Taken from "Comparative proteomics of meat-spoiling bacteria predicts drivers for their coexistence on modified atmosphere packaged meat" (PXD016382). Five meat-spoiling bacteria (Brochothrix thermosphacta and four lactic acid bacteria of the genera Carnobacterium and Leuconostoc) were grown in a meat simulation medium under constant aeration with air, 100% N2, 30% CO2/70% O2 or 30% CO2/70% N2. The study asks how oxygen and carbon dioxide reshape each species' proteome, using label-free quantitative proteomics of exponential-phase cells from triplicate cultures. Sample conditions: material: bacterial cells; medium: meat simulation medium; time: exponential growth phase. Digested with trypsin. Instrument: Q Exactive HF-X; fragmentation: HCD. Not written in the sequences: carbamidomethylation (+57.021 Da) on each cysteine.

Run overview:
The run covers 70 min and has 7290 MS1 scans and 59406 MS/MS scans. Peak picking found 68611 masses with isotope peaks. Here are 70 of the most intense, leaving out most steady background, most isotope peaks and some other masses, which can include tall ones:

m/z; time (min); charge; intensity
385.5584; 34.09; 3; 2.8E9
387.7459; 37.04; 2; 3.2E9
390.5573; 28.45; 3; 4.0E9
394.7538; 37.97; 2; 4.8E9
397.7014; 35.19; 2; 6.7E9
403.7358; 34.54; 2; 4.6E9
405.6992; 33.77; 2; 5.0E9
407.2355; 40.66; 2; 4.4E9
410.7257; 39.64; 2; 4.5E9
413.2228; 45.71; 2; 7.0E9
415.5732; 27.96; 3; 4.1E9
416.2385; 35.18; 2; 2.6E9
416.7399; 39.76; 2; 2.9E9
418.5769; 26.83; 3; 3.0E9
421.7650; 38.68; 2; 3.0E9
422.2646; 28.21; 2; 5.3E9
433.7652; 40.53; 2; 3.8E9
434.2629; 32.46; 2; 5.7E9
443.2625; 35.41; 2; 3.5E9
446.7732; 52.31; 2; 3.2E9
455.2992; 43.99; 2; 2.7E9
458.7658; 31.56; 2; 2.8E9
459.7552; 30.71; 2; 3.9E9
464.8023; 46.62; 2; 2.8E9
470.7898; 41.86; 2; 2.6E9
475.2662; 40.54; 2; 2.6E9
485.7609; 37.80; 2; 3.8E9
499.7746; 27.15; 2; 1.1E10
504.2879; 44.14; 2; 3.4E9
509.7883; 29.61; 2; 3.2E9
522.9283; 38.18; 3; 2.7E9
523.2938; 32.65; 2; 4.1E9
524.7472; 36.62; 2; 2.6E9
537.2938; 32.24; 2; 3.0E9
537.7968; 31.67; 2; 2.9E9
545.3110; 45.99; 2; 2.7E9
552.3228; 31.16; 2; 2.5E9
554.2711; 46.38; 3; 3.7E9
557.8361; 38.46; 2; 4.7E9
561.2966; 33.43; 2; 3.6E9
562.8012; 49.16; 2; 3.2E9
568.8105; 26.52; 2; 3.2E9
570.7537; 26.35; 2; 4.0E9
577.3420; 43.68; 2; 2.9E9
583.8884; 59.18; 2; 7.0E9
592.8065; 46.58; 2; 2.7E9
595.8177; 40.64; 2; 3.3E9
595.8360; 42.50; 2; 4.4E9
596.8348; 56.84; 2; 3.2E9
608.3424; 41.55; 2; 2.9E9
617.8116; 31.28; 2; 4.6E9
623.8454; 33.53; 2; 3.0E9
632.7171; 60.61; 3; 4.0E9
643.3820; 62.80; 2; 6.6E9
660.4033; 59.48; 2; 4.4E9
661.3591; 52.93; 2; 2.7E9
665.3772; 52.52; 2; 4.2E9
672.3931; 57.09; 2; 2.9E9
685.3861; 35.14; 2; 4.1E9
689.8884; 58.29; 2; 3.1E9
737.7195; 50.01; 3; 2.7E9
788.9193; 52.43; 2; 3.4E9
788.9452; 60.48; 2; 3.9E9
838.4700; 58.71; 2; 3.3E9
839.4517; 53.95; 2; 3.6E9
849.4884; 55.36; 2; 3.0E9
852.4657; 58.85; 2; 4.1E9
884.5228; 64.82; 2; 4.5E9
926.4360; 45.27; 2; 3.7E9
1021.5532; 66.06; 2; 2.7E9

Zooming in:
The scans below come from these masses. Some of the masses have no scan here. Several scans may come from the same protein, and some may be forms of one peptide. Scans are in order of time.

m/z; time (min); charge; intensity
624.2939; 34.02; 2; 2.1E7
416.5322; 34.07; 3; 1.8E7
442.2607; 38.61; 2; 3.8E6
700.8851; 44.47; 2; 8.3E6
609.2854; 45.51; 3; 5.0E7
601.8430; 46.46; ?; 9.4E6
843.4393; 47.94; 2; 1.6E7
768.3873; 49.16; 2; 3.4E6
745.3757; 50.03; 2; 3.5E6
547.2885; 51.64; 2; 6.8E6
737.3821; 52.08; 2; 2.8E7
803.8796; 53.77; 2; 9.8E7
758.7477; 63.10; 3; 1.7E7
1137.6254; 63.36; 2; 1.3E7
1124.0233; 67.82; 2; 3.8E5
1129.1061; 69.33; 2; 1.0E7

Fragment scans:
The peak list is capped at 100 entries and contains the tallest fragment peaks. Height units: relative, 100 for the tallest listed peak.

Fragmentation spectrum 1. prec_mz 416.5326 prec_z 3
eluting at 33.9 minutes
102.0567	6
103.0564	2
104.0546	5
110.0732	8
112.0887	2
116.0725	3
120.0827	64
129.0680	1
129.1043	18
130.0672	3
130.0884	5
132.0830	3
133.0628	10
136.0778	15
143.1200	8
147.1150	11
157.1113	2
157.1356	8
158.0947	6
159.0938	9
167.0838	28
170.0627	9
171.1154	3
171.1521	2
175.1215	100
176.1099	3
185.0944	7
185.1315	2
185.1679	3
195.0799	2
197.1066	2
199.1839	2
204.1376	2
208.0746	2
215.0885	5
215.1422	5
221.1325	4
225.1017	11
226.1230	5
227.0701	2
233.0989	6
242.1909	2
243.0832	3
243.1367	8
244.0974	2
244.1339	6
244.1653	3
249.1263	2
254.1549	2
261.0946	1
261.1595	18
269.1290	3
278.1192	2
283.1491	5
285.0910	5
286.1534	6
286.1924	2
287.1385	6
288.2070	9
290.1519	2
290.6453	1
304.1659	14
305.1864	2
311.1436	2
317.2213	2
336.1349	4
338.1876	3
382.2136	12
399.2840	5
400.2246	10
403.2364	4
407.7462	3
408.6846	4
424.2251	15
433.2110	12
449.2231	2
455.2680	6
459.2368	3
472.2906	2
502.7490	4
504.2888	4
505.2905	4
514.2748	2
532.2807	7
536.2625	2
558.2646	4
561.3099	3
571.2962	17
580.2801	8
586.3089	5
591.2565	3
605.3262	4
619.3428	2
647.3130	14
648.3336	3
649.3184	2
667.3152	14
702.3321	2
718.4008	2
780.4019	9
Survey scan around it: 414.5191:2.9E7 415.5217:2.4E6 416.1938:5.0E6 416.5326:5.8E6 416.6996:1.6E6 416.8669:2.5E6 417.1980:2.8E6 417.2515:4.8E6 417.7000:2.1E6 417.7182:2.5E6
Ranked matches:
* DQSHLSFEER 0.99
Annotated peaks:
* 175.1215 = y1
* 304.1659 = y2
* 433.2110 = y3
* 580.2801 = y4
* 290.6453 = y4 2+
* 667.3152 = y5
* 780.4019 = y6
* 459.2368 = y7 2+
* 502.7490 = y8 2+
* 244.0974 = b2
* 157.1113 = y1-H2O
* 158.0947 = y1-NH3
* 286.1534 = y2-H2O
* 287.1385 = y2-NH3
* 558.2646 = y9-NH3 2+
* 227.0701 = b2-NH3
* 338.1876 = internal SHL
* 102.0567 = Imm-E
* 110.0732 = Imm-H
* 112.0887 = Imm-R-NH3
* 120.0827 = Imm-F

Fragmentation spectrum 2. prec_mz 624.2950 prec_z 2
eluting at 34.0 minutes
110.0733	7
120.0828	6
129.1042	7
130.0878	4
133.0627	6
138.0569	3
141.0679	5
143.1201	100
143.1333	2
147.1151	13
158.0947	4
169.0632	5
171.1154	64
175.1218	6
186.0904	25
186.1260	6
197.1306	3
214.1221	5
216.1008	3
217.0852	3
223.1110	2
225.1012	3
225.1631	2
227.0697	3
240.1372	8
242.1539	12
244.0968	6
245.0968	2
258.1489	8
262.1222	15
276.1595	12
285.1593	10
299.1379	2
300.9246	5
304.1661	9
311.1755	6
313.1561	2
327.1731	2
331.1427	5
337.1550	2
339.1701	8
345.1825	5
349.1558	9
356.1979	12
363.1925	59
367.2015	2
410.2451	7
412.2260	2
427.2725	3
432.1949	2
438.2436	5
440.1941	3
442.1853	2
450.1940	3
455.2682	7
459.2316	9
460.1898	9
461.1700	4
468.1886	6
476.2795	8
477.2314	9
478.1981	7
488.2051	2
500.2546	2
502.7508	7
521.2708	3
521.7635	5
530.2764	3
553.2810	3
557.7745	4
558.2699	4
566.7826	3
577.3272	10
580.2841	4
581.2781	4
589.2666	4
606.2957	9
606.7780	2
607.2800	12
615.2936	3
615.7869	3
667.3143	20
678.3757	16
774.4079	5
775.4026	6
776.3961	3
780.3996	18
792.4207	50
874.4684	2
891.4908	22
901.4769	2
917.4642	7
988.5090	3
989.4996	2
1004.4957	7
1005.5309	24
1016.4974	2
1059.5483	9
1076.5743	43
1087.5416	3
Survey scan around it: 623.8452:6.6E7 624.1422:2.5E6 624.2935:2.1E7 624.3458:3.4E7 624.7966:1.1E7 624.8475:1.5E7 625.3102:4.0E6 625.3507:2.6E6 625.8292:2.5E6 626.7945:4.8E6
Same neutral mass as scan 1, at another charge and at about the same time. The peaks in common include scan 1's b2, y1, y2, y4, y5, y6, y7 2+ and y8 2+.
Ranked matches:
* DQSHLSFEER 0.99
Annotated peaks:
* 175.1218 = y1
* 304.1661 = y2
* 580.2841 = y4
* 667.3143 = y5
* 780.3996 = y6
* 917.4642 = y7
* 459.2316 = y7 2+
* 1004.4957 = y8
* 502.7508 = y8 2+
* 566.7826 = y9 2+
* 244.0968 = b2
* 468.1886 = b4
* 581.2781 = b5
* 158.0947 = y1-NH3
* 557.7745 = y9-H2O 2+
* 558.2699 = y9-NH3 2+
* 227.0697 = b2-NH3
* 216.1008 = a2
* 440.1941 = a4
* 553.2810 = a5
* 615.2936 = parent-H2O 2+
* 615.7869 = parent-NH3 2+
* 110.0733 = Imm-H
* 120.0828 = Imm-F
Apparently also in the isolation window: AVANVNTTISEK, 2+, precursor 623.84. Ions: y1 147.1151, b2 171.1154, b3 242.1539, y2 276.1595, b4 356.1979, y3 363.1925, b5 455.2682, y4 476.2795, y5 577.3272, y6 678.3757, y7 792.4207, y8 891.4908, y9 1005.5309, y10 1076.5743

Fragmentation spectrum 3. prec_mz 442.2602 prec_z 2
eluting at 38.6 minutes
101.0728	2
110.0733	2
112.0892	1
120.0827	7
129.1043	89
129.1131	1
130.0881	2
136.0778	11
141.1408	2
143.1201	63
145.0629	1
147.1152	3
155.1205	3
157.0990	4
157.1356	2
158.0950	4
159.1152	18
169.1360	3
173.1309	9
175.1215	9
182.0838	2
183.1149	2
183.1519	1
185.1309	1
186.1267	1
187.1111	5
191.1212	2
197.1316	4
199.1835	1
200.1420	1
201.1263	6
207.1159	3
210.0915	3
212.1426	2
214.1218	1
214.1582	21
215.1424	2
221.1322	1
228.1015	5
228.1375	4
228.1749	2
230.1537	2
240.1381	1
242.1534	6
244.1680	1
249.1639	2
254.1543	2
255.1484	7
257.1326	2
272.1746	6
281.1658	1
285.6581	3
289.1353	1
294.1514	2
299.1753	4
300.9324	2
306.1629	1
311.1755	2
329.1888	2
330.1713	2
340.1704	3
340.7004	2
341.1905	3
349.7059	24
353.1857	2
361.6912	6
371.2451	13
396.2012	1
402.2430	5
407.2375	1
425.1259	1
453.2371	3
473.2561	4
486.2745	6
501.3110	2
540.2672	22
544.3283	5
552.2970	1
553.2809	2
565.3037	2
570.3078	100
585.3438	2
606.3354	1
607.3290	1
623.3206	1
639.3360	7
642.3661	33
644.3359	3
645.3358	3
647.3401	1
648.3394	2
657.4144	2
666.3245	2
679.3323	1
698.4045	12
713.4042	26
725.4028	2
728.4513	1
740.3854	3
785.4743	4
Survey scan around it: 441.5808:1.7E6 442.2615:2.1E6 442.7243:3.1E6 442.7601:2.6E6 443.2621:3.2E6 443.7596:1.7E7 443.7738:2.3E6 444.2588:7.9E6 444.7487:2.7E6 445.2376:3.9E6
Ranked matches:
* K[Acetyl]QVNQPK 0.85
* [Acetyl]-KQVNQPK 0.10
Localization is not certain.
Annotated peaks (top candidate):
* 147.1152 = y1
* 244.1680 = y2
* 486.2745 = y4
* 585.3438 = y5
* 713.4042 = y6
* 299.1753 = b2
* 129.1043 = y1-H2O
* 130.0881 = y1-NH3
* 281.1658 = b2-H2O
* 623.3206 = b5-NH3
* 143.1201 = a1
* 101.0728 = Imm-Q

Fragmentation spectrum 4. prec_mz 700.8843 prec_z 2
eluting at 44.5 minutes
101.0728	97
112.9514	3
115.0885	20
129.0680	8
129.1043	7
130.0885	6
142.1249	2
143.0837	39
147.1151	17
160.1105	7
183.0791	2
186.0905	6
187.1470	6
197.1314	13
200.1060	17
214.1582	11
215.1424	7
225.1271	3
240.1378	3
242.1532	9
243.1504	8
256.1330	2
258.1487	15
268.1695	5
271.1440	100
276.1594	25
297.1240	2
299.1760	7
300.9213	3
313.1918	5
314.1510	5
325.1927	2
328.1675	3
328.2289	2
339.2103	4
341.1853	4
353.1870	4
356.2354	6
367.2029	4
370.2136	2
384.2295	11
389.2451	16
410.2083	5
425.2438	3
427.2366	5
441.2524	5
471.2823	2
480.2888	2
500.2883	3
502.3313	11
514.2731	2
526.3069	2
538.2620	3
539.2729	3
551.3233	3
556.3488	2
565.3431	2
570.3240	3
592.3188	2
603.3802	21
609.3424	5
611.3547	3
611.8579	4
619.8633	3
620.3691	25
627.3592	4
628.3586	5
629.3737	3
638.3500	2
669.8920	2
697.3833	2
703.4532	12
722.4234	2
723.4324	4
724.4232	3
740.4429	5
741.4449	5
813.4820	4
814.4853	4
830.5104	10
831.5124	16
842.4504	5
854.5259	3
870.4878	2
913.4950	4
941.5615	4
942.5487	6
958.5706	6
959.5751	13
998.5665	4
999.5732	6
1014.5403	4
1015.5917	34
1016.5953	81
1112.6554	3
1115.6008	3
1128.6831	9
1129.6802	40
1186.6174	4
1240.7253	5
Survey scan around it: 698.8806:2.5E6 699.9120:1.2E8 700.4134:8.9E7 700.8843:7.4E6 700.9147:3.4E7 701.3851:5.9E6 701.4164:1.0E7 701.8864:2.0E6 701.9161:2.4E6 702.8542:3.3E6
Ranked matches:
* LTATTAYQAIGYK 0.90
Annotated peaks:
* 147.1151 = y1
* 367.2029 = y3
* 480.2888 = y4
* 551.3233 = y5
* 842.4504 = y7
* 913.4950 = y8
* 1014.5403 = y9
* 1186.6174 = y11
* 215.1424 = b2
* 129.1043 = y1-H2O
* 130.0885 = y1-NH3
* 197.1314 = b2-H2O
* 268.1695 = b3-H2O
* 187.1470 = a2
* 101.0728 = Imm-Q
Apparently also in the isolation window: AAQLGQQVTLIEK, 2+, precursor 699.91. Ions: b2 143.0837, b3 271.1440, y2 276.1594, b4 384.2295, y3 389.2451, b5 441.2524, y4 502.3313, y5 603.3802, y7 830.5104, y8 958.5706, y9 1015.5917, y10 1128.6831

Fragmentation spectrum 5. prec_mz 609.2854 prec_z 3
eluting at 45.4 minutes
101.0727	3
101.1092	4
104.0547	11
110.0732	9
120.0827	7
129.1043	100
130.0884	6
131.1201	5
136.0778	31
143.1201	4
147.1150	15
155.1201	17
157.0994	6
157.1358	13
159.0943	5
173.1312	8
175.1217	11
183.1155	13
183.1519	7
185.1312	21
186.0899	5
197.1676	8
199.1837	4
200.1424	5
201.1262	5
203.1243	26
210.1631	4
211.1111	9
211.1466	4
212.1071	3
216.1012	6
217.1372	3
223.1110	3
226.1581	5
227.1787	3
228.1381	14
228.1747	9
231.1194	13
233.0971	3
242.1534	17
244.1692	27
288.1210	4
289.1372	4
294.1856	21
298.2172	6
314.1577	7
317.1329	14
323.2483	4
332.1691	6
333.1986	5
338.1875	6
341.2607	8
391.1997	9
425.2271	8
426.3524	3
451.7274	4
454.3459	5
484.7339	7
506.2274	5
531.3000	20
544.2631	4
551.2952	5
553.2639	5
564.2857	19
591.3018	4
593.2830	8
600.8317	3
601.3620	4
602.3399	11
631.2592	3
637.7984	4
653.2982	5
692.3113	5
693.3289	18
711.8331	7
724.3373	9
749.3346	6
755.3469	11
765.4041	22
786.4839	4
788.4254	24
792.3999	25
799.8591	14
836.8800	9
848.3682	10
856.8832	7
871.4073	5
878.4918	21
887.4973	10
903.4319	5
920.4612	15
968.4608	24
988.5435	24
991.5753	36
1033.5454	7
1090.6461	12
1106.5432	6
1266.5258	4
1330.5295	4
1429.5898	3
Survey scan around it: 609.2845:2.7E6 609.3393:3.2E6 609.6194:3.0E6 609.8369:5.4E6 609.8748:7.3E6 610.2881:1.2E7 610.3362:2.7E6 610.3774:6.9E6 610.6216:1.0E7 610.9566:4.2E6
Ranked matches:
* LNTNYDHPFAFDTDR 0.99
Annotated peaks:
* 175.1217 = y1
* 391.1997 = y3
* 506.2274 = y4
* 653.2982 = y5
* 724.3373 = y6
* 871.4073 = y7
* 968.4608 = y8
* 484.7339 = y8 2+
* 553.2639 = y9 2+
* 692.3113 = y11 2+
* 749.3346 = y12 2+
* 799.8591 = y13 2+
* 856.8832 = y14 2+
* 228.1381 = b2
* 544.2631 = y9-H2O 2+
* 848.3682 = y14-NH3 2+
* 211.1111 = b2-NH3
* 200.1424 = a2
* 110.0732 = Imm-H
* 120.0827 = Imm-F
* 136.0778 = Imm-Y
Apparently also in the isolation window: KVILYAPTWK, 2+, precursor 609.88. Ions: y1 147.1150, b2 228.1747, y2 333.1986, b3 341.2607, b4 454.3459, y4 531.3000, y5 602.3399, y6 765.4041, y7 878.4918, y8 991.5753, y9 1090.6461

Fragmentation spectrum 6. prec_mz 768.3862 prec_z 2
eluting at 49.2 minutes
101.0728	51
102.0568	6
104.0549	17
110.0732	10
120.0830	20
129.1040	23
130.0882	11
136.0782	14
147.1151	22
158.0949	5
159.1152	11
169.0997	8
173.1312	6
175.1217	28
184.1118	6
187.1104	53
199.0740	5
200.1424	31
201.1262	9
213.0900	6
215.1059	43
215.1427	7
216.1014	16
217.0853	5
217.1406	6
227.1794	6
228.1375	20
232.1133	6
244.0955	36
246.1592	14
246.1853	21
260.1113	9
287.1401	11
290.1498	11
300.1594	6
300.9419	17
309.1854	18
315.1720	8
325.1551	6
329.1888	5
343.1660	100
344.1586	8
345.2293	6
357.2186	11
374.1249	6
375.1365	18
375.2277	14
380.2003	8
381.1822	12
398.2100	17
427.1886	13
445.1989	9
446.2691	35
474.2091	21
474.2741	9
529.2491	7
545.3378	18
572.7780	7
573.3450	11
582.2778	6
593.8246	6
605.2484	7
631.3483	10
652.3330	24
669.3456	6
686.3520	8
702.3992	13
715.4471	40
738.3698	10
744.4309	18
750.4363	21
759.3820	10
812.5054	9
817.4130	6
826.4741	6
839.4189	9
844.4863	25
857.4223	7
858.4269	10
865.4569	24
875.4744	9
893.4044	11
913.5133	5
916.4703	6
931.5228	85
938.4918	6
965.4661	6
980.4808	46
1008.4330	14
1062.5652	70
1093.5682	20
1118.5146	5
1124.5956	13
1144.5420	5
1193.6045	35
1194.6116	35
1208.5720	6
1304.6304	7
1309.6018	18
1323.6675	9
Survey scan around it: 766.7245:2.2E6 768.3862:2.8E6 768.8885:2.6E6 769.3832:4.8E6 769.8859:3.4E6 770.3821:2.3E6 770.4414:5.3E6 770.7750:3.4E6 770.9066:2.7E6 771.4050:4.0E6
Ranked matches:
* VDQMMSEGLVAEVK 0.99
Annotated peaks:
* 147.1151 = y1
* 246.1853 = y2
* 375.2277 = y3
* 446.2691 = y4
* 545.3378 = y5
* 715.4471 = y7
* 844.4863 = y8
* 931.5228 = y9
* 1062.5652 = y10
* 1193.6045 = y11
* 215.1059 = b2
* 343.1660 = b3
* 474.2091 = b4
* 605.2484 = b5
* 129.1040 = y1-H2O
* 130.0882 = y1-NH3
* 357.2186 = y3-H2O
* 826.4741 = y8-H2O
* 913.5133 = y9-H2O
* 1304.6304 = y12-NH3
* 652.3330 = y12-H2O 2+
* 325.1551 = b3-H2O
* 187.1104 = a2
* 315.1720 = a3
* 759.3820 = parent-H2O 2+
* 199.0740 = internal SE-H2O
* 216.1014 = internal DQ-CO
* 217.0853 = internal SE
* 232.1133 = internal QM-CO
* 244.0955 = internal DQ
* 260.1113 = internal QM
* 300.1594 = internal EGL
* 375.1365 = internal DQM
* 101.0728 = Imm-Q
* 102.0568 = Imm-E
* 104.0549 = Imm-M
Apparently also in the isolation window: DVETLDYEVEVAR, 2+, precursor 769.38. Ions: y1 175.1217, y2 246.1592, y3 345.2293, b4 445.1989, y4 474.2741, y5 573.3450, y7 865.4569, y8 980.4808, y9 1093.5682, y10 1194.6116, y11 1323.6675

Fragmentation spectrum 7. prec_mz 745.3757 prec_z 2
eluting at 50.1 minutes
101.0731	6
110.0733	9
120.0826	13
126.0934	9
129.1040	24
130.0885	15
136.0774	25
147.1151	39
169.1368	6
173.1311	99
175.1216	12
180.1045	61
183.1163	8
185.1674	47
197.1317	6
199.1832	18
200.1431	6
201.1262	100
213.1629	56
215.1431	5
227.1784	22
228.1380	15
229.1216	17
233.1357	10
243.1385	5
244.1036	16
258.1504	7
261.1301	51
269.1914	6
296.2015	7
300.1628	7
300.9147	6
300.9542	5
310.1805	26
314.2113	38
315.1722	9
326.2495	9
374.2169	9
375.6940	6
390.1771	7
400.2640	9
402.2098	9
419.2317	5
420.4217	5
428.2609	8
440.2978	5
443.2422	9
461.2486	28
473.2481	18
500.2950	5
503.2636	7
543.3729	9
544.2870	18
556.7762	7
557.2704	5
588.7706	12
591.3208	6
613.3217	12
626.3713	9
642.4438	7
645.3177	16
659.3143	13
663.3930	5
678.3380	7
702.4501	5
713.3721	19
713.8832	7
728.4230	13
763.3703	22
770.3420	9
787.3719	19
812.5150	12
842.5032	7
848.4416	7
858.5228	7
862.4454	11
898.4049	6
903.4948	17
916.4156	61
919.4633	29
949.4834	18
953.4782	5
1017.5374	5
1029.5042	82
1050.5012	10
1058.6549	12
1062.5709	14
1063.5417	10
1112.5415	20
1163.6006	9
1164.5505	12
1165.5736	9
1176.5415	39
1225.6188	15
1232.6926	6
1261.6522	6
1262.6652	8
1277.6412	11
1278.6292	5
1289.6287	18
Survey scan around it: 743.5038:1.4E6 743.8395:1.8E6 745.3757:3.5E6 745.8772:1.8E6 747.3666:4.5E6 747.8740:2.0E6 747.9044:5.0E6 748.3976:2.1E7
Ranked matches:
* SILM[Oxidation]IEQDAYYK 0.99
Annotated peaks:
* 147.1151 = y1
* 310.1805 = y2
* 473.2481 = y3
* 544.2870 = y4
* 659.3143 = y5
* 787.3719 = y6
* 916.4156 = y7
* 1029.5042 = y8
* 1176.5415 = y9
* 588.7706 = y9 2+
* 1289.6287 = y10
* 645.3177 = y10 2+
* 201.1262 = b2
* 314.2113 = b3
* 461.2486 = b4
* 129.1040 = y1-H2O
* 130.0885 = y1-NH3
* 770.3420 = y6-NH3
* 898.4049 = y7-H2O
* 1112.5415 = y9-CH4SO
* 556.7762 = y9-CH4SO 2+
* 613.3217 = y10-CH4SO 2+
* 183.1163 = b2-H2O
* 296.2015 = b3-H2O
* 443.2422 = b4-H2O
* 173.1311 = a2
* 713.3721 = parent-CH4SO 2+
* 199.1832 = internal IL-CO
* 215.1431 = internal IE-CO
* 227.1784 = internal IL
* 233.1357 = internal LM[Oxidation]-CO
* 243.1385 = internal IE
* 261.1301 = internal LM[Oxidation]
* 374.2169 = internal ILM[Oxidation]
* 390.1771 = internal M[Oxidation]IE
* 503.2636 = internal LM[Oxidation]IE
* 101.0731 = Imm-Q
* 136.0774 = Imm-Y

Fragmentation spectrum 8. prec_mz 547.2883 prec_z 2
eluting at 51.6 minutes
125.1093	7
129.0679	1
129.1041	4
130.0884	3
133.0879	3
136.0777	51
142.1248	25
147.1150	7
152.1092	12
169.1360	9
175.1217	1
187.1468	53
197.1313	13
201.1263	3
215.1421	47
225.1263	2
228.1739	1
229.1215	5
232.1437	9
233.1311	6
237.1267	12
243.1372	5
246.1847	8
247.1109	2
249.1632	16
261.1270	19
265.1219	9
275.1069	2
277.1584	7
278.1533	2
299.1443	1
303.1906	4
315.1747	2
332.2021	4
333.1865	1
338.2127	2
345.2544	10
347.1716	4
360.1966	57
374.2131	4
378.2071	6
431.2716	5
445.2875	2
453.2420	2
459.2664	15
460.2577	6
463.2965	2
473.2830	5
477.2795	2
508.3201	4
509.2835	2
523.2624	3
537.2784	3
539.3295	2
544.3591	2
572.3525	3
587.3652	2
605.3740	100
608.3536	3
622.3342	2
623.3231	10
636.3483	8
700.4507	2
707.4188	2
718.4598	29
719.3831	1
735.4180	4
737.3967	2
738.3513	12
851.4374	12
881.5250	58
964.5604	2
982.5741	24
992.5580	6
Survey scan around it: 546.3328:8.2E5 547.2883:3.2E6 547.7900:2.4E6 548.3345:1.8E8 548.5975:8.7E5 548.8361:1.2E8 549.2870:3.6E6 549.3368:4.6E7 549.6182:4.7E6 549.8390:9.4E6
Ranked matches:
* EILDYLDGR 0.99
Annotated peaks:
* 175.1217 = y1
* 232.1437 = y2
* 347.1716 = y3
* 460.2577 = y4
* 623.3231 = y5
* 738.3513 = y6
* 851.4374 = y7
* 243.1372 = b2
* 225.1263 = b2-H2O
* 338.2127 = b3-H2O
* 453.2420 = b4-H2O
* 215.1421 = a2
* 136.0777 = Imm-Y

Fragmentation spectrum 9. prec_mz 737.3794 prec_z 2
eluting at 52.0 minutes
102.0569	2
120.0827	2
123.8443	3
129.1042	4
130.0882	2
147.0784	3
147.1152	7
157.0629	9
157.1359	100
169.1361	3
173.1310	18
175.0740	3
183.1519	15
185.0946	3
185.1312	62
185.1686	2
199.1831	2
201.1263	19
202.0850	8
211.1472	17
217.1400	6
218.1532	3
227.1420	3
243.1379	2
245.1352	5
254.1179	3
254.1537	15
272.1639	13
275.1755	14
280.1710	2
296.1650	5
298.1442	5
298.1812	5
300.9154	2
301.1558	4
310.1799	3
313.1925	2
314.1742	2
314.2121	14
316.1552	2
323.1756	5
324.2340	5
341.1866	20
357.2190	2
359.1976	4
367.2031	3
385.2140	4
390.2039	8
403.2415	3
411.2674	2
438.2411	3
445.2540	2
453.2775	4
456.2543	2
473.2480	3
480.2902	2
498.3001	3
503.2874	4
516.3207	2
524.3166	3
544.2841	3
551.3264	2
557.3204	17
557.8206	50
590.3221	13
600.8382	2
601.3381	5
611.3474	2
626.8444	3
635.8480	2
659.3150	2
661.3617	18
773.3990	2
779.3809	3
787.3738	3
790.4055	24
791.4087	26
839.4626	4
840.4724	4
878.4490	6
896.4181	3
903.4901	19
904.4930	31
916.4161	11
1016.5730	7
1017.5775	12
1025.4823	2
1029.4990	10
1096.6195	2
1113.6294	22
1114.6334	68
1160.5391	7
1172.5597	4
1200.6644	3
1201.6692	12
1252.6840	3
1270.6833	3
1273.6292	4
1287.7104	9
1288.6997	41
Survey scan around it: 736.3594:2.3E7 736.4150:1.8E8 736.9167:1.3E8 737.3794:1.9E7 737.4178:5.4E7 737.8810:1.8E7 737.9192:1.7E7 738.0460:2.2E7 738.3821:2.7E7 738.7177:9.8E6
Relative to scan 7, the neutral mass is about 15.99 Da lighter. Shared peaks include scan 7's y1, y2, y3, y4, y5, y6, y7 and y8. Moved by the same mass: scan 7's b4 to 445.2540, y9 to 1160.5391, y10 to 1273.6292.
Ranked matches:
* SILMIEQDAYYK 0.90
Annotated peaks:
* 147.1152 = y1
* 310.1799 = y2
* 473.2480 = y3
* 544.2841 = y4
* 659.3150 = y5
* 787.3738 = y6
* 916.4161 = y7
* 1029.4990 = y8
* 1160.5391 = y9
* 1273.6292 = y10
* 201.1263 = b2
* 314.2121 = b3
* 445.2540 = b4
* 129.1042 = y1-H2O
* 130.0882 = y1-NH3
* 173.1310 = a2
* 102.0569 = Imm-E
Apparently also in the isolation window: AISSPLLEASIDGAK, 2+, precursor 736.41. Ions: b2 185.1312, y2 218.1532, b3 272.1639, y3 275.1755, b4 359.1976, y4 390.2039, b5 456.2543, y5 503.2874, y6 590.3221, y7 661.3617, y8 790.4055, y9 903.4901, y10 1016.5730, y11 1113.6294, y12 1200.6644

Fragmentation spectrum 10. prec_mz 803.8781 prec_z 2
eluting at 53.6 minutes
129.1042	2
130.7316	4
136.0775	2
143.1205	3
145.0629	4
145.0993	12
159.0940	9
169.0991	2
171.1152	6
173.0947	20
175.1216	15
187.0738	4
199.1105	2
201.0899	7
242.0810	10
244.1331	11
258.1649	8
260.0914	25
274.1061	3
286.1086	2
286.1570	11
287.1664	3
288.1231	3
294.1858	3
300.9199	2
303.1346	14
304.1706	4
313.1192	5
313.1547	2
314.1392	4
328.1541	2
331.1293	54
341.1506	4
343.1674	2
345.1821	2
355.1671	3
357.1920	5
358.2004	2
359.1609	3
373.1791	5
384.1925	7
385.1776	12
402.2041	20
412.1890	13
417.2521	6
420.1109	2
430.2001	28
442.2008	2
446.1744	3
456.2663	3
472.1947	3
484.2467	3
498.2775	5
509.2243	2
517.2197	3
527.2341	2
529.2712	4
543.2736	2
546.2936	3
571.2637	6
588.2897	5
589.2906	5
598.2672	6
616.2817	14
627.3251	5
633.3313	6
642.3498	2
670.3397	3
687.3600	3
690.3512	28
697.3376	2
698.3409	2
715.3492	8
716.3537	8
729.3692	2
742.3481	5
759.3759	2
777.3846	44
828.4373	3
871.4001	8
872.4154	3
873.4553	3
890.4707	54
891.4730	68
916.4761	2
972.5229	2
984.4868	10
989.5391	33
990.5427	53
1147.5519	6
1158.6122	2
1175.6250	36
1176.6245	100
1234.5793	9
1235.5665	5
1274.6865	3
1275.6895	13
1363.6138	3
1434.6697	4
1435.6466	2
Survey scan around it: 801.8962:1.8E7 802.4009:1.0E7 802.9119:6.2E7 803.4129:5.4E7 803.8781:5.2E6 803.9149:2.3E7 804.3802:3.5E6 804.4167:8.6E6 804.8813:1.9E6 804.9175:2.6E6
Ranked matches:
* TAAESYLEDEGFFK 0.90
Annotated peaks:
* 294.1858 = y2
* 498.2775 = y4
* 627.3251 = y5
* 742.3481 = y6
* 871.4001 = y7
* 984.4868 = y8
* 1147.5519 = y9
* 1234.5793 = y10
* 1363.6138 = y11
* 1434.6697 = y12
* 173.0947 = b2
* 244.1331 = b3
* 373.1791 = b4
* 129.1042 = y1-H2O
* 355.1671 = b4-H2O
* 442.2008 = b5-H2O
* 145.0993 = a2
* 345.1821 = a4
* 136.0775 = Imm-Y
Apparently also in the isolation window: GSDAVWVLSGSEIER, 2+, precursor 802.91. Ions: b2 145.0629, y1 175.1216, b3 260.0914, b4 331.1293, y3 417.2521, b5 430.2001, y4 546.2936, b6 616.2817, y5 633.3313, y6 690.3512, b7 715.3492, y7 777.3846, b8 828.4373, y8 890.4707, y9 989.5391, y10 1175.6250, y11 1274.6865

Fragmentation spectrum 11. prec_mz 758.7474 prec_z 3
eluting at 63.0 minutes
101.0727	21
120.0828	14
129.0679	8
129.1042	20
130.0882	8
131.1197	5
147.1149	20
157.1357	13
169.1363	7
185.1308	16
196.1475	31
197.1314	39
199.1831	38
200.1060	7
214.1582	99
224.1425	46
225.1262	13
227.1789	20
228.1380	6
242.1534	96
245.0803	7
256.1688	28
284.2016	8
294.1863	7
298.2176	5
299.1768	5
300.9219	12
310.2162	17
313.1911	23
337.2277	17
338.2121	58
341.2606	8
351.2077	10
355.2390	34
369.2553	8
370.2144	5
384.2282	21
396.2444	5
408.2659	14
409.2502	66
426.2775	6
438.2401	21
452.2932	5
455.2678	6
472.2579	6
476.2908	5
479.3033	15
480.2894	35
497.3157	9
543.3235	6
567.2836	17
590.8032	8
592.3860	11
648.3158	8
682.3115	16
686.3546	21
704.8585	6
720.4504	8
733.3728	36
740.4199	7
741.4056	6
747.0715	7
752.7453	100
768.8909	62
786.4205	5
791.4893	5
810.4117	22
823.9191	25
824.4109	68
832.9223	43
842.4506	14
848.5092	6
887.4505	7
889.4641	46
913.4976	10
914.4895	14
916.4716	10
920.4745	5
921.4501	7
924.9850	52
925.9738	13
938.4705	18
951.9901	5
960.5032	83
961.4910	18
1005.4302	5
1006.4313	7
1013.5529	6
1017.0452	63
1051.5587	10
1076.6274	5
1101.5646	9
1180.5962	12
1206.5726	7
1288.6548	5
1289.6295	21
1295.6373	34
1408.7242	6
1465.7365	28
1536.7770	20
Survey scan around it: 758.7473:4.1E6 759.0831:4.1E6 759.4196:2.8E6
Ranked matches:
* QLIAAIQAGIDELQKDESGFK 0.99
Annotated peaks:
* 147.1149 = y1
* 294.1863 = y2
* 351.2077 = y3
* 438.2401 = y4
* 567.2836 = y5
* 682.3115 = y6
* 810.4117 = y7
* 938.4705 = y8
* 1051.5587 = y9
* 1180.5962 = y10
* 590.8032 = y10 2+
* 1295.6373 = y11
* 648.3158 = y11 2+
* 1408.7242 = y12
* 704.8585 = y12 2+
* 1465.7365 = y13
* 733.3728 = y13 2+
* 1536.7770 = y14
* 768.8909 = y14 2+
* 832.9223 = y15 2+
* 889.4641 = y16 2+
* 924.9850 = y17 2+
* 960.5032 = y18 2+
* 1017.0452 = y19 2+
* 242.1534 = b2
* 355.2390 = b3
* 426.2775 = b4
* 497.3157 = b5
* 129.1042 = y1-H2O
* 130.0882 = y1-NH3
* 921.4501 = y8-NH3
* 823.9191 = y15-H2O 2+
* 824.4109 = y15-NH3 2+
* 916.4716 = y17-NH3 2+
* 951.9901 = y18-NH3 2+
* 224.1425 = b2-H2O
* 225.1262 = b2-NH3
* 337.2277 = b3-H2O
* 338.2121 = b3-NH3
* 408.2659 = b4-H2O
* 409.2502 = b4-NH3
* 479.3033 = b5-H2O
* 480.2894 = b5-NH3
* 592.3860 = b6-H2O
* 720.4504 = b7-H2O
* 791.4893 = b8-H2O
* 848.5092 = b9-H2O
* 1076.6274 = b11-H2O
* 101.0727 = a1
* 214.1582 = a2
* 752.7453 = parent-H2O 3+
* 129.0679 = internal AG
* 157.1357 = internal IA-CO
* 185.1308 = internal IA
* 199.1831 = internal LI-CO
* 200.1060 = internal QA
* 227.1789 = internal LI
* 245.0803 = internal DE
* 256.1688 = internal IAA
* 298.2176 = internal LIA
* 313.1911 = internal AIQ
* 369.2553 = internal LIAA
* 370.2144 = internal IQAG
* 384.2282 = internal AAIQ
* 120.0828 = Imm-F

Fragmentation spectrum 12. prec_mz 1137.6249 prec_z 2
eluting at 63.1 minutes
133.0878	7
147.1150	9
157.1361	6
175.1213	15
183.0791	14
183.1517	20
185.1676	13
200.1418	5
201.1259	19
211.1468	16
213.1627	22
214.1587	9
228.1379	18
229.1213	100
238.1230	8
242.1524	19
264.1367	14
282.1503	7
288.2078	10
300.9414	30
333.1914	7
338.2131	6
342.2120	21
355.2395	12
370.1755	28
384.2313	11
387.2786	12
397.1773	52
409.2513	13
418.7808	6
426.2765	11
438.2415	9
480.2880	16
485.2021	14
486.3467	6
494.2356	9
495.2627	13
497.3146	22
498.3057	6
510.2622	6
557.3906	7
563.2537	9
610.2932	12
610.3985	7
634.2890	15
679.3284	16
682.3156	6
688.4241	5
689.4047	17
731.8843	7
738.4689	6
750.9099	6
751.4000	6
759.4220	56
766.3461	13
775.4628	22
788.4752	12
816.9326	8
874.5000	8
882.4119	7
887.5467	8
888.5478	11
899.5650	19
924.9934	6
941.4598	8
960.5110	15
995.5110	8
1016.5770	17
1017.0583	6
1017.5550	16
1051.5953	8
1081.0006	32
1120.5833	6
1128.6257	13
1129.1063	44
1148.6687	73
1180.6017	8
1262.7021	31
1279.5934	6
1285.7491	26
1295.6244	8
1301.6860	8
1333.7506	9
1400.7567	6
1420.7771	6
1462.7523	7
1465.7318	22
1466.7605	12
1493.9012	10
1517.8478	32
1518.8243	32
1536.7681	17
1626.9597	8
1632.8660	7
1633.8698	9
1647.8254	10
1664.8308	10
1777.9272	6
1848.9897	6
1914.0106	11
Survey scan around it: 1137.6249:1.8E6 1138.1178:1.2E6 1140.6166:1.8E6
Same neutral mass as scan 11, in a different charge state and at about the same time. Recurring here: that scan's y6, y10, y11, y13, y14, y17 2+, y18 2+ and y19 2+.
Ranked matches:
* QLIAAIQAGIDELQKDESGFK 0.99
Annotated peaks:
* 147.1150 = y1
* 438.2415 = y4
* 682.3156 = y6
* 1180.6017 = y10
* 1295.6244 = y11
* 1465.7318 = y13
* 1536.7681 = y14
* 1664.8308 = y15
* 1777.9272 = y16
* 924.9934 = y17 2+
* 960.5110 = y18 2+
* 1017.0583 = y19 2+
* 242.1524 = b2
* 355.2395 = b3
* 426.2765 = b4
* 497.3146 = b5
* 610.3985 = b6
* 738.4689 = b7
* 1647.8254 = y15-NH3
* 338.2131 = b3-NH3
* 409.2513 = b4-NH3
* 480.2880 = b5-NH3
* 214.1587 = a2
* 1128.6257 = parent-H2O 2+
* 1129.1063 = parent-NH3 2+

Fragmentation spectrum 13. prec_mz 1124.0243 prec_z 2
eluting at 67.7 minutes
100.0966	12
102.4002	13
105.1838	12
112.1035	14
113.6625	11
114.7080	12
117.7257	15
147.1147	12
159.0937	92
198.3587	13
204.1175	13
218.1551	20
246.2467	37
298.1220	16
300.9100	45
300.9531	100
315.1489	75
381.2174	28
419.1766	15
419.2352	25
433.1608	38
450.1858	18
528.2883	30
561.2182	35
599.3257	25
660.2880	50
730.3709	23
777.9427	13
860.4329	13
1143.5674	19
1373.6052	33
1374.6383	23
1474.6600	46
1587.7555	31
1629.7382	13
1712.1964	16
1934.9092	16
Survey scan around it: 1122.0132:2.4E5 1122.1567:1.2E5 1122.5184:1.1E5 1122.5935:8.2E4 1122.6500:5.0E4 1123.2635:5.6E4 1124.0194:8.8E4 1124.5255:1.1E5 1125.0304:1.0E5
Ranked matches:
* DMWQVLTDDGNIEMAFYAK 0.99
Annotated peaks:
* 147.1147 = y1
* 218.1551 = y2
* 381.2174 = y3
* 528.2883 = y4
* 599.3257 = y5
* 730.3709 = y6
* 1143.5674 = y10
* 1474.6600 = y13
* 1587.7555 = y14
* 433.1608 = b3
* 561.2182 = b4
* 660.2880 = b5
* 315.1489 = internal WQ
* 159.0937 = Imm-W

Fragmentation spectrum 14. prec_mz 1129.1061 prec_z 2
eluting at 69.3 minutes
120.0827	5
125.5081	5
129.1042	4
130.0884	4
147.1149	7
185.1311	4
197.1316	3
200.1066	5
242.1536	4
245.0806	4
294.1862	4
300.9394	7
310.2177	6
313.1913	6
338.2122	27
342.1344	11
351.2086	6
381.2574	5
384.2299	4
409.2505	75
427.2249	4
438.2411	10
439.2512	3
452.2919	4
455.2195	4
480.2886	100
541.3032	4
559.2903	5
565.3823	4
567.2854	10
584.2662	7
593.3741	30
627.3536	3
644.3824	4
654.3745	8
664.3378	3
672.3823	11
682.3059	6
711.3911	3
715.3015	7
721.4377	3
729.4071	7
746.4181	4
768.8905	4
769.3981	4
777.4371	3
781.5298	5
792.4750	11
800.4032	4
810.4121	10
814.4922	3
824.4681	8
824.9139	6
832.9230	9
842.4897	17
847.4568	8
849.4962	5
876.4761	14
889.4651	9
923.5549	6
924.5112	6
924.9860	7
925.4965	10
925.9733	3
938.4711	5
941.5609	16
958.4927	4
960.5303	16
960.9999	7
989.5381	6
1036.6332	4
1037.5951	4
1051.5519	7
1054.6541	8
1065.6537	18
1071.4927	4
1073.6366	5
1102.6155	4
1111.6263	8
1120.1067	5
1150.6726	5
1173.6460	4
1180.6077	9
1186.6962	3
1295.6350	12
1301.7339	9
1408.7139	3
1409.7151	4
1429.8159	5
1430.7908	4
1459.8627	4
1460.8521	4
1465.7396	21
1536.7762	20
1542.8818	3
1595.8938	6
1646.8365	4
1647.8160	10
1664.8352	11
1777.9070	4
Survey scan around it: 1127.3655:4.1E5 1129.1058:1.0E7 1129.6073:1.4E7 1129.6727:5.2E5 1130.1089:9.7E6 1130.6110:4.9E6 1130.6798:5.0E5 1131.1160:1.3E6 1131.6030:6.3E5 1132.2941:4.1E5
Compared with scan 11, this peptide measures about 17.02 Da lighter. The peaks in common include scan 11's y11, y12, y13, y14, y14 2+, y15 2+, y16 2+ and y17 2+. Shifted by that mass: scan 11's b3 to 338.2122, b4 to 409.2505, b5 to 480.2886.
Ranked matches:
* [Gln->pyro-Glu]-QLIAAIQAGIDELQKDESGFK 0.99
Annotated peaks:
* 147.1149 = y1
* 294.1862 = y2
* 351.2086 = y3
* 438.2411 = y4
* 567.2854 = y5
* 810.4121 = y7
* 938.4711 = y8
* 1051.5519 = y9
* 1180.6077 = y10
* 1295.6350 = y11
* 1408.7139 = y12
* 1465.7396 = y13
* 1536.7762 = y14
* 768.8905 = y14 2+
* 1664.8352 = y15
* 832.9230 = y15 2+
* 1777.9070 = y16
* 889.4651 = y16 2+
* 924.9860 = y17 2+
* 338.2122 = b3
* 409.2505 = b4
* 480.2886 = b5
* 593.3741 = b6
* 721.4377 = b7
* 792.4750 = b8
* 849.4962 = b9
* 129.1042 = y1-H2O
* 130.0884 = y1-NH3
* 1646.8365 = y15-H2O
* 1647.8160 = y15-NH3
* 1301.7339 = b13-H2O
* 197.1316 = a2
* 310.2177 = a3
* 381.2574 = a4
* 452.2919 = a5
* 565.3823 = a6
* 1120.1067 = parent-H2O 2+
* 185.1311 = internal IA
* 200.1066 = internal QA
* 242.1536 = internal IQ
* 245.0806 = internal DE
* 313.1913 = internal AIQ
* 384.2299 = internal AAIQ
* 120.0827 = Imm-F
* 769.3981 = y14 2+ iso1
* 1409.7151 = y12 iso1

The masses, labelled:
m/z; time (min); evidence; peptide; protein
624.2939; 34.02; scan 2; DQSHLSFEER; udk
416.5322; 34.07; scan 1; DQSHLSFEER; udk
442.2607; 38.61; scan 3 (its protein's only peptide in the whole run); K[Acetyl]QVNQPK (site uncertain); Polysaccharide biosynthesis protein (A0A9Q3XSR8) (rests on one peptide)
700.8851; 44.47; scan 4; LTATTAYQAIGYK; miaA
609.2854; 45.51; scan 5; LNTNYDHPFAFDTDR; udk
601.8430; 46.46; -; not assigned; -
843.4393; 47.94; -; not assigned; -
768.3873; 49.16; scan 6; VDQMMSEGLVAEVK; miaA
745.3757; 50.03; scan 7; SILM[Oxidation]IEQDAYYK; udk
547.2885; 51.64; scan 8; EILDYLDGR; miaA
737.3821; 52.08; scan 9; SILMIEQDAYYK; udk
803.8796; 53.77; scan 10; TAAESYLEDEGFFK; Uncharacterized protein (A0A1D2LZ16)
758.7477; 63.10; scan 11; QLIAAIQAGIDELQKDESGFK; Uncharacterized protein (A0A1D2LZ16)
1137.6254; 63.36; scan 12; QLIAAIQAGIDELQKDESGFK; Uncharacterized protein (A0A1D2LZ16)
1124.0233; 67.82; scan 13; DMWQVLTDDGNIEMAFYAK; Uncharacterized protein (A0A1D2LZ16)
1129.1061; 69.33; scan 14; [Gln->pyro-Glu]-QLIAAIQAGIDELQKDESGFK; Uncharacterized protein (A0A1D2LZ16)

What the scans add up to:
- Scans 1, 2, 5, 7 and 9: 3 peptides of Uridine kinase (udk, A0A1D2KAC8). These scans cover residues 33-69 of its 209 residues.
- Scans 4, 6 and 8: 3 peptides of tRNA dimethylallyltransferase (miaA, A0A2X0QGZ7). These scans cover residues 210-223 and 229-250 of its 310 residues.
- Scans 10, 11, 12, 13 and 14: 3 peptides of Uncharacterized protein (CNY62_04005, A0A1D2LZ16). These scans cover residues 78-98 and 121-153 of its 156 residues.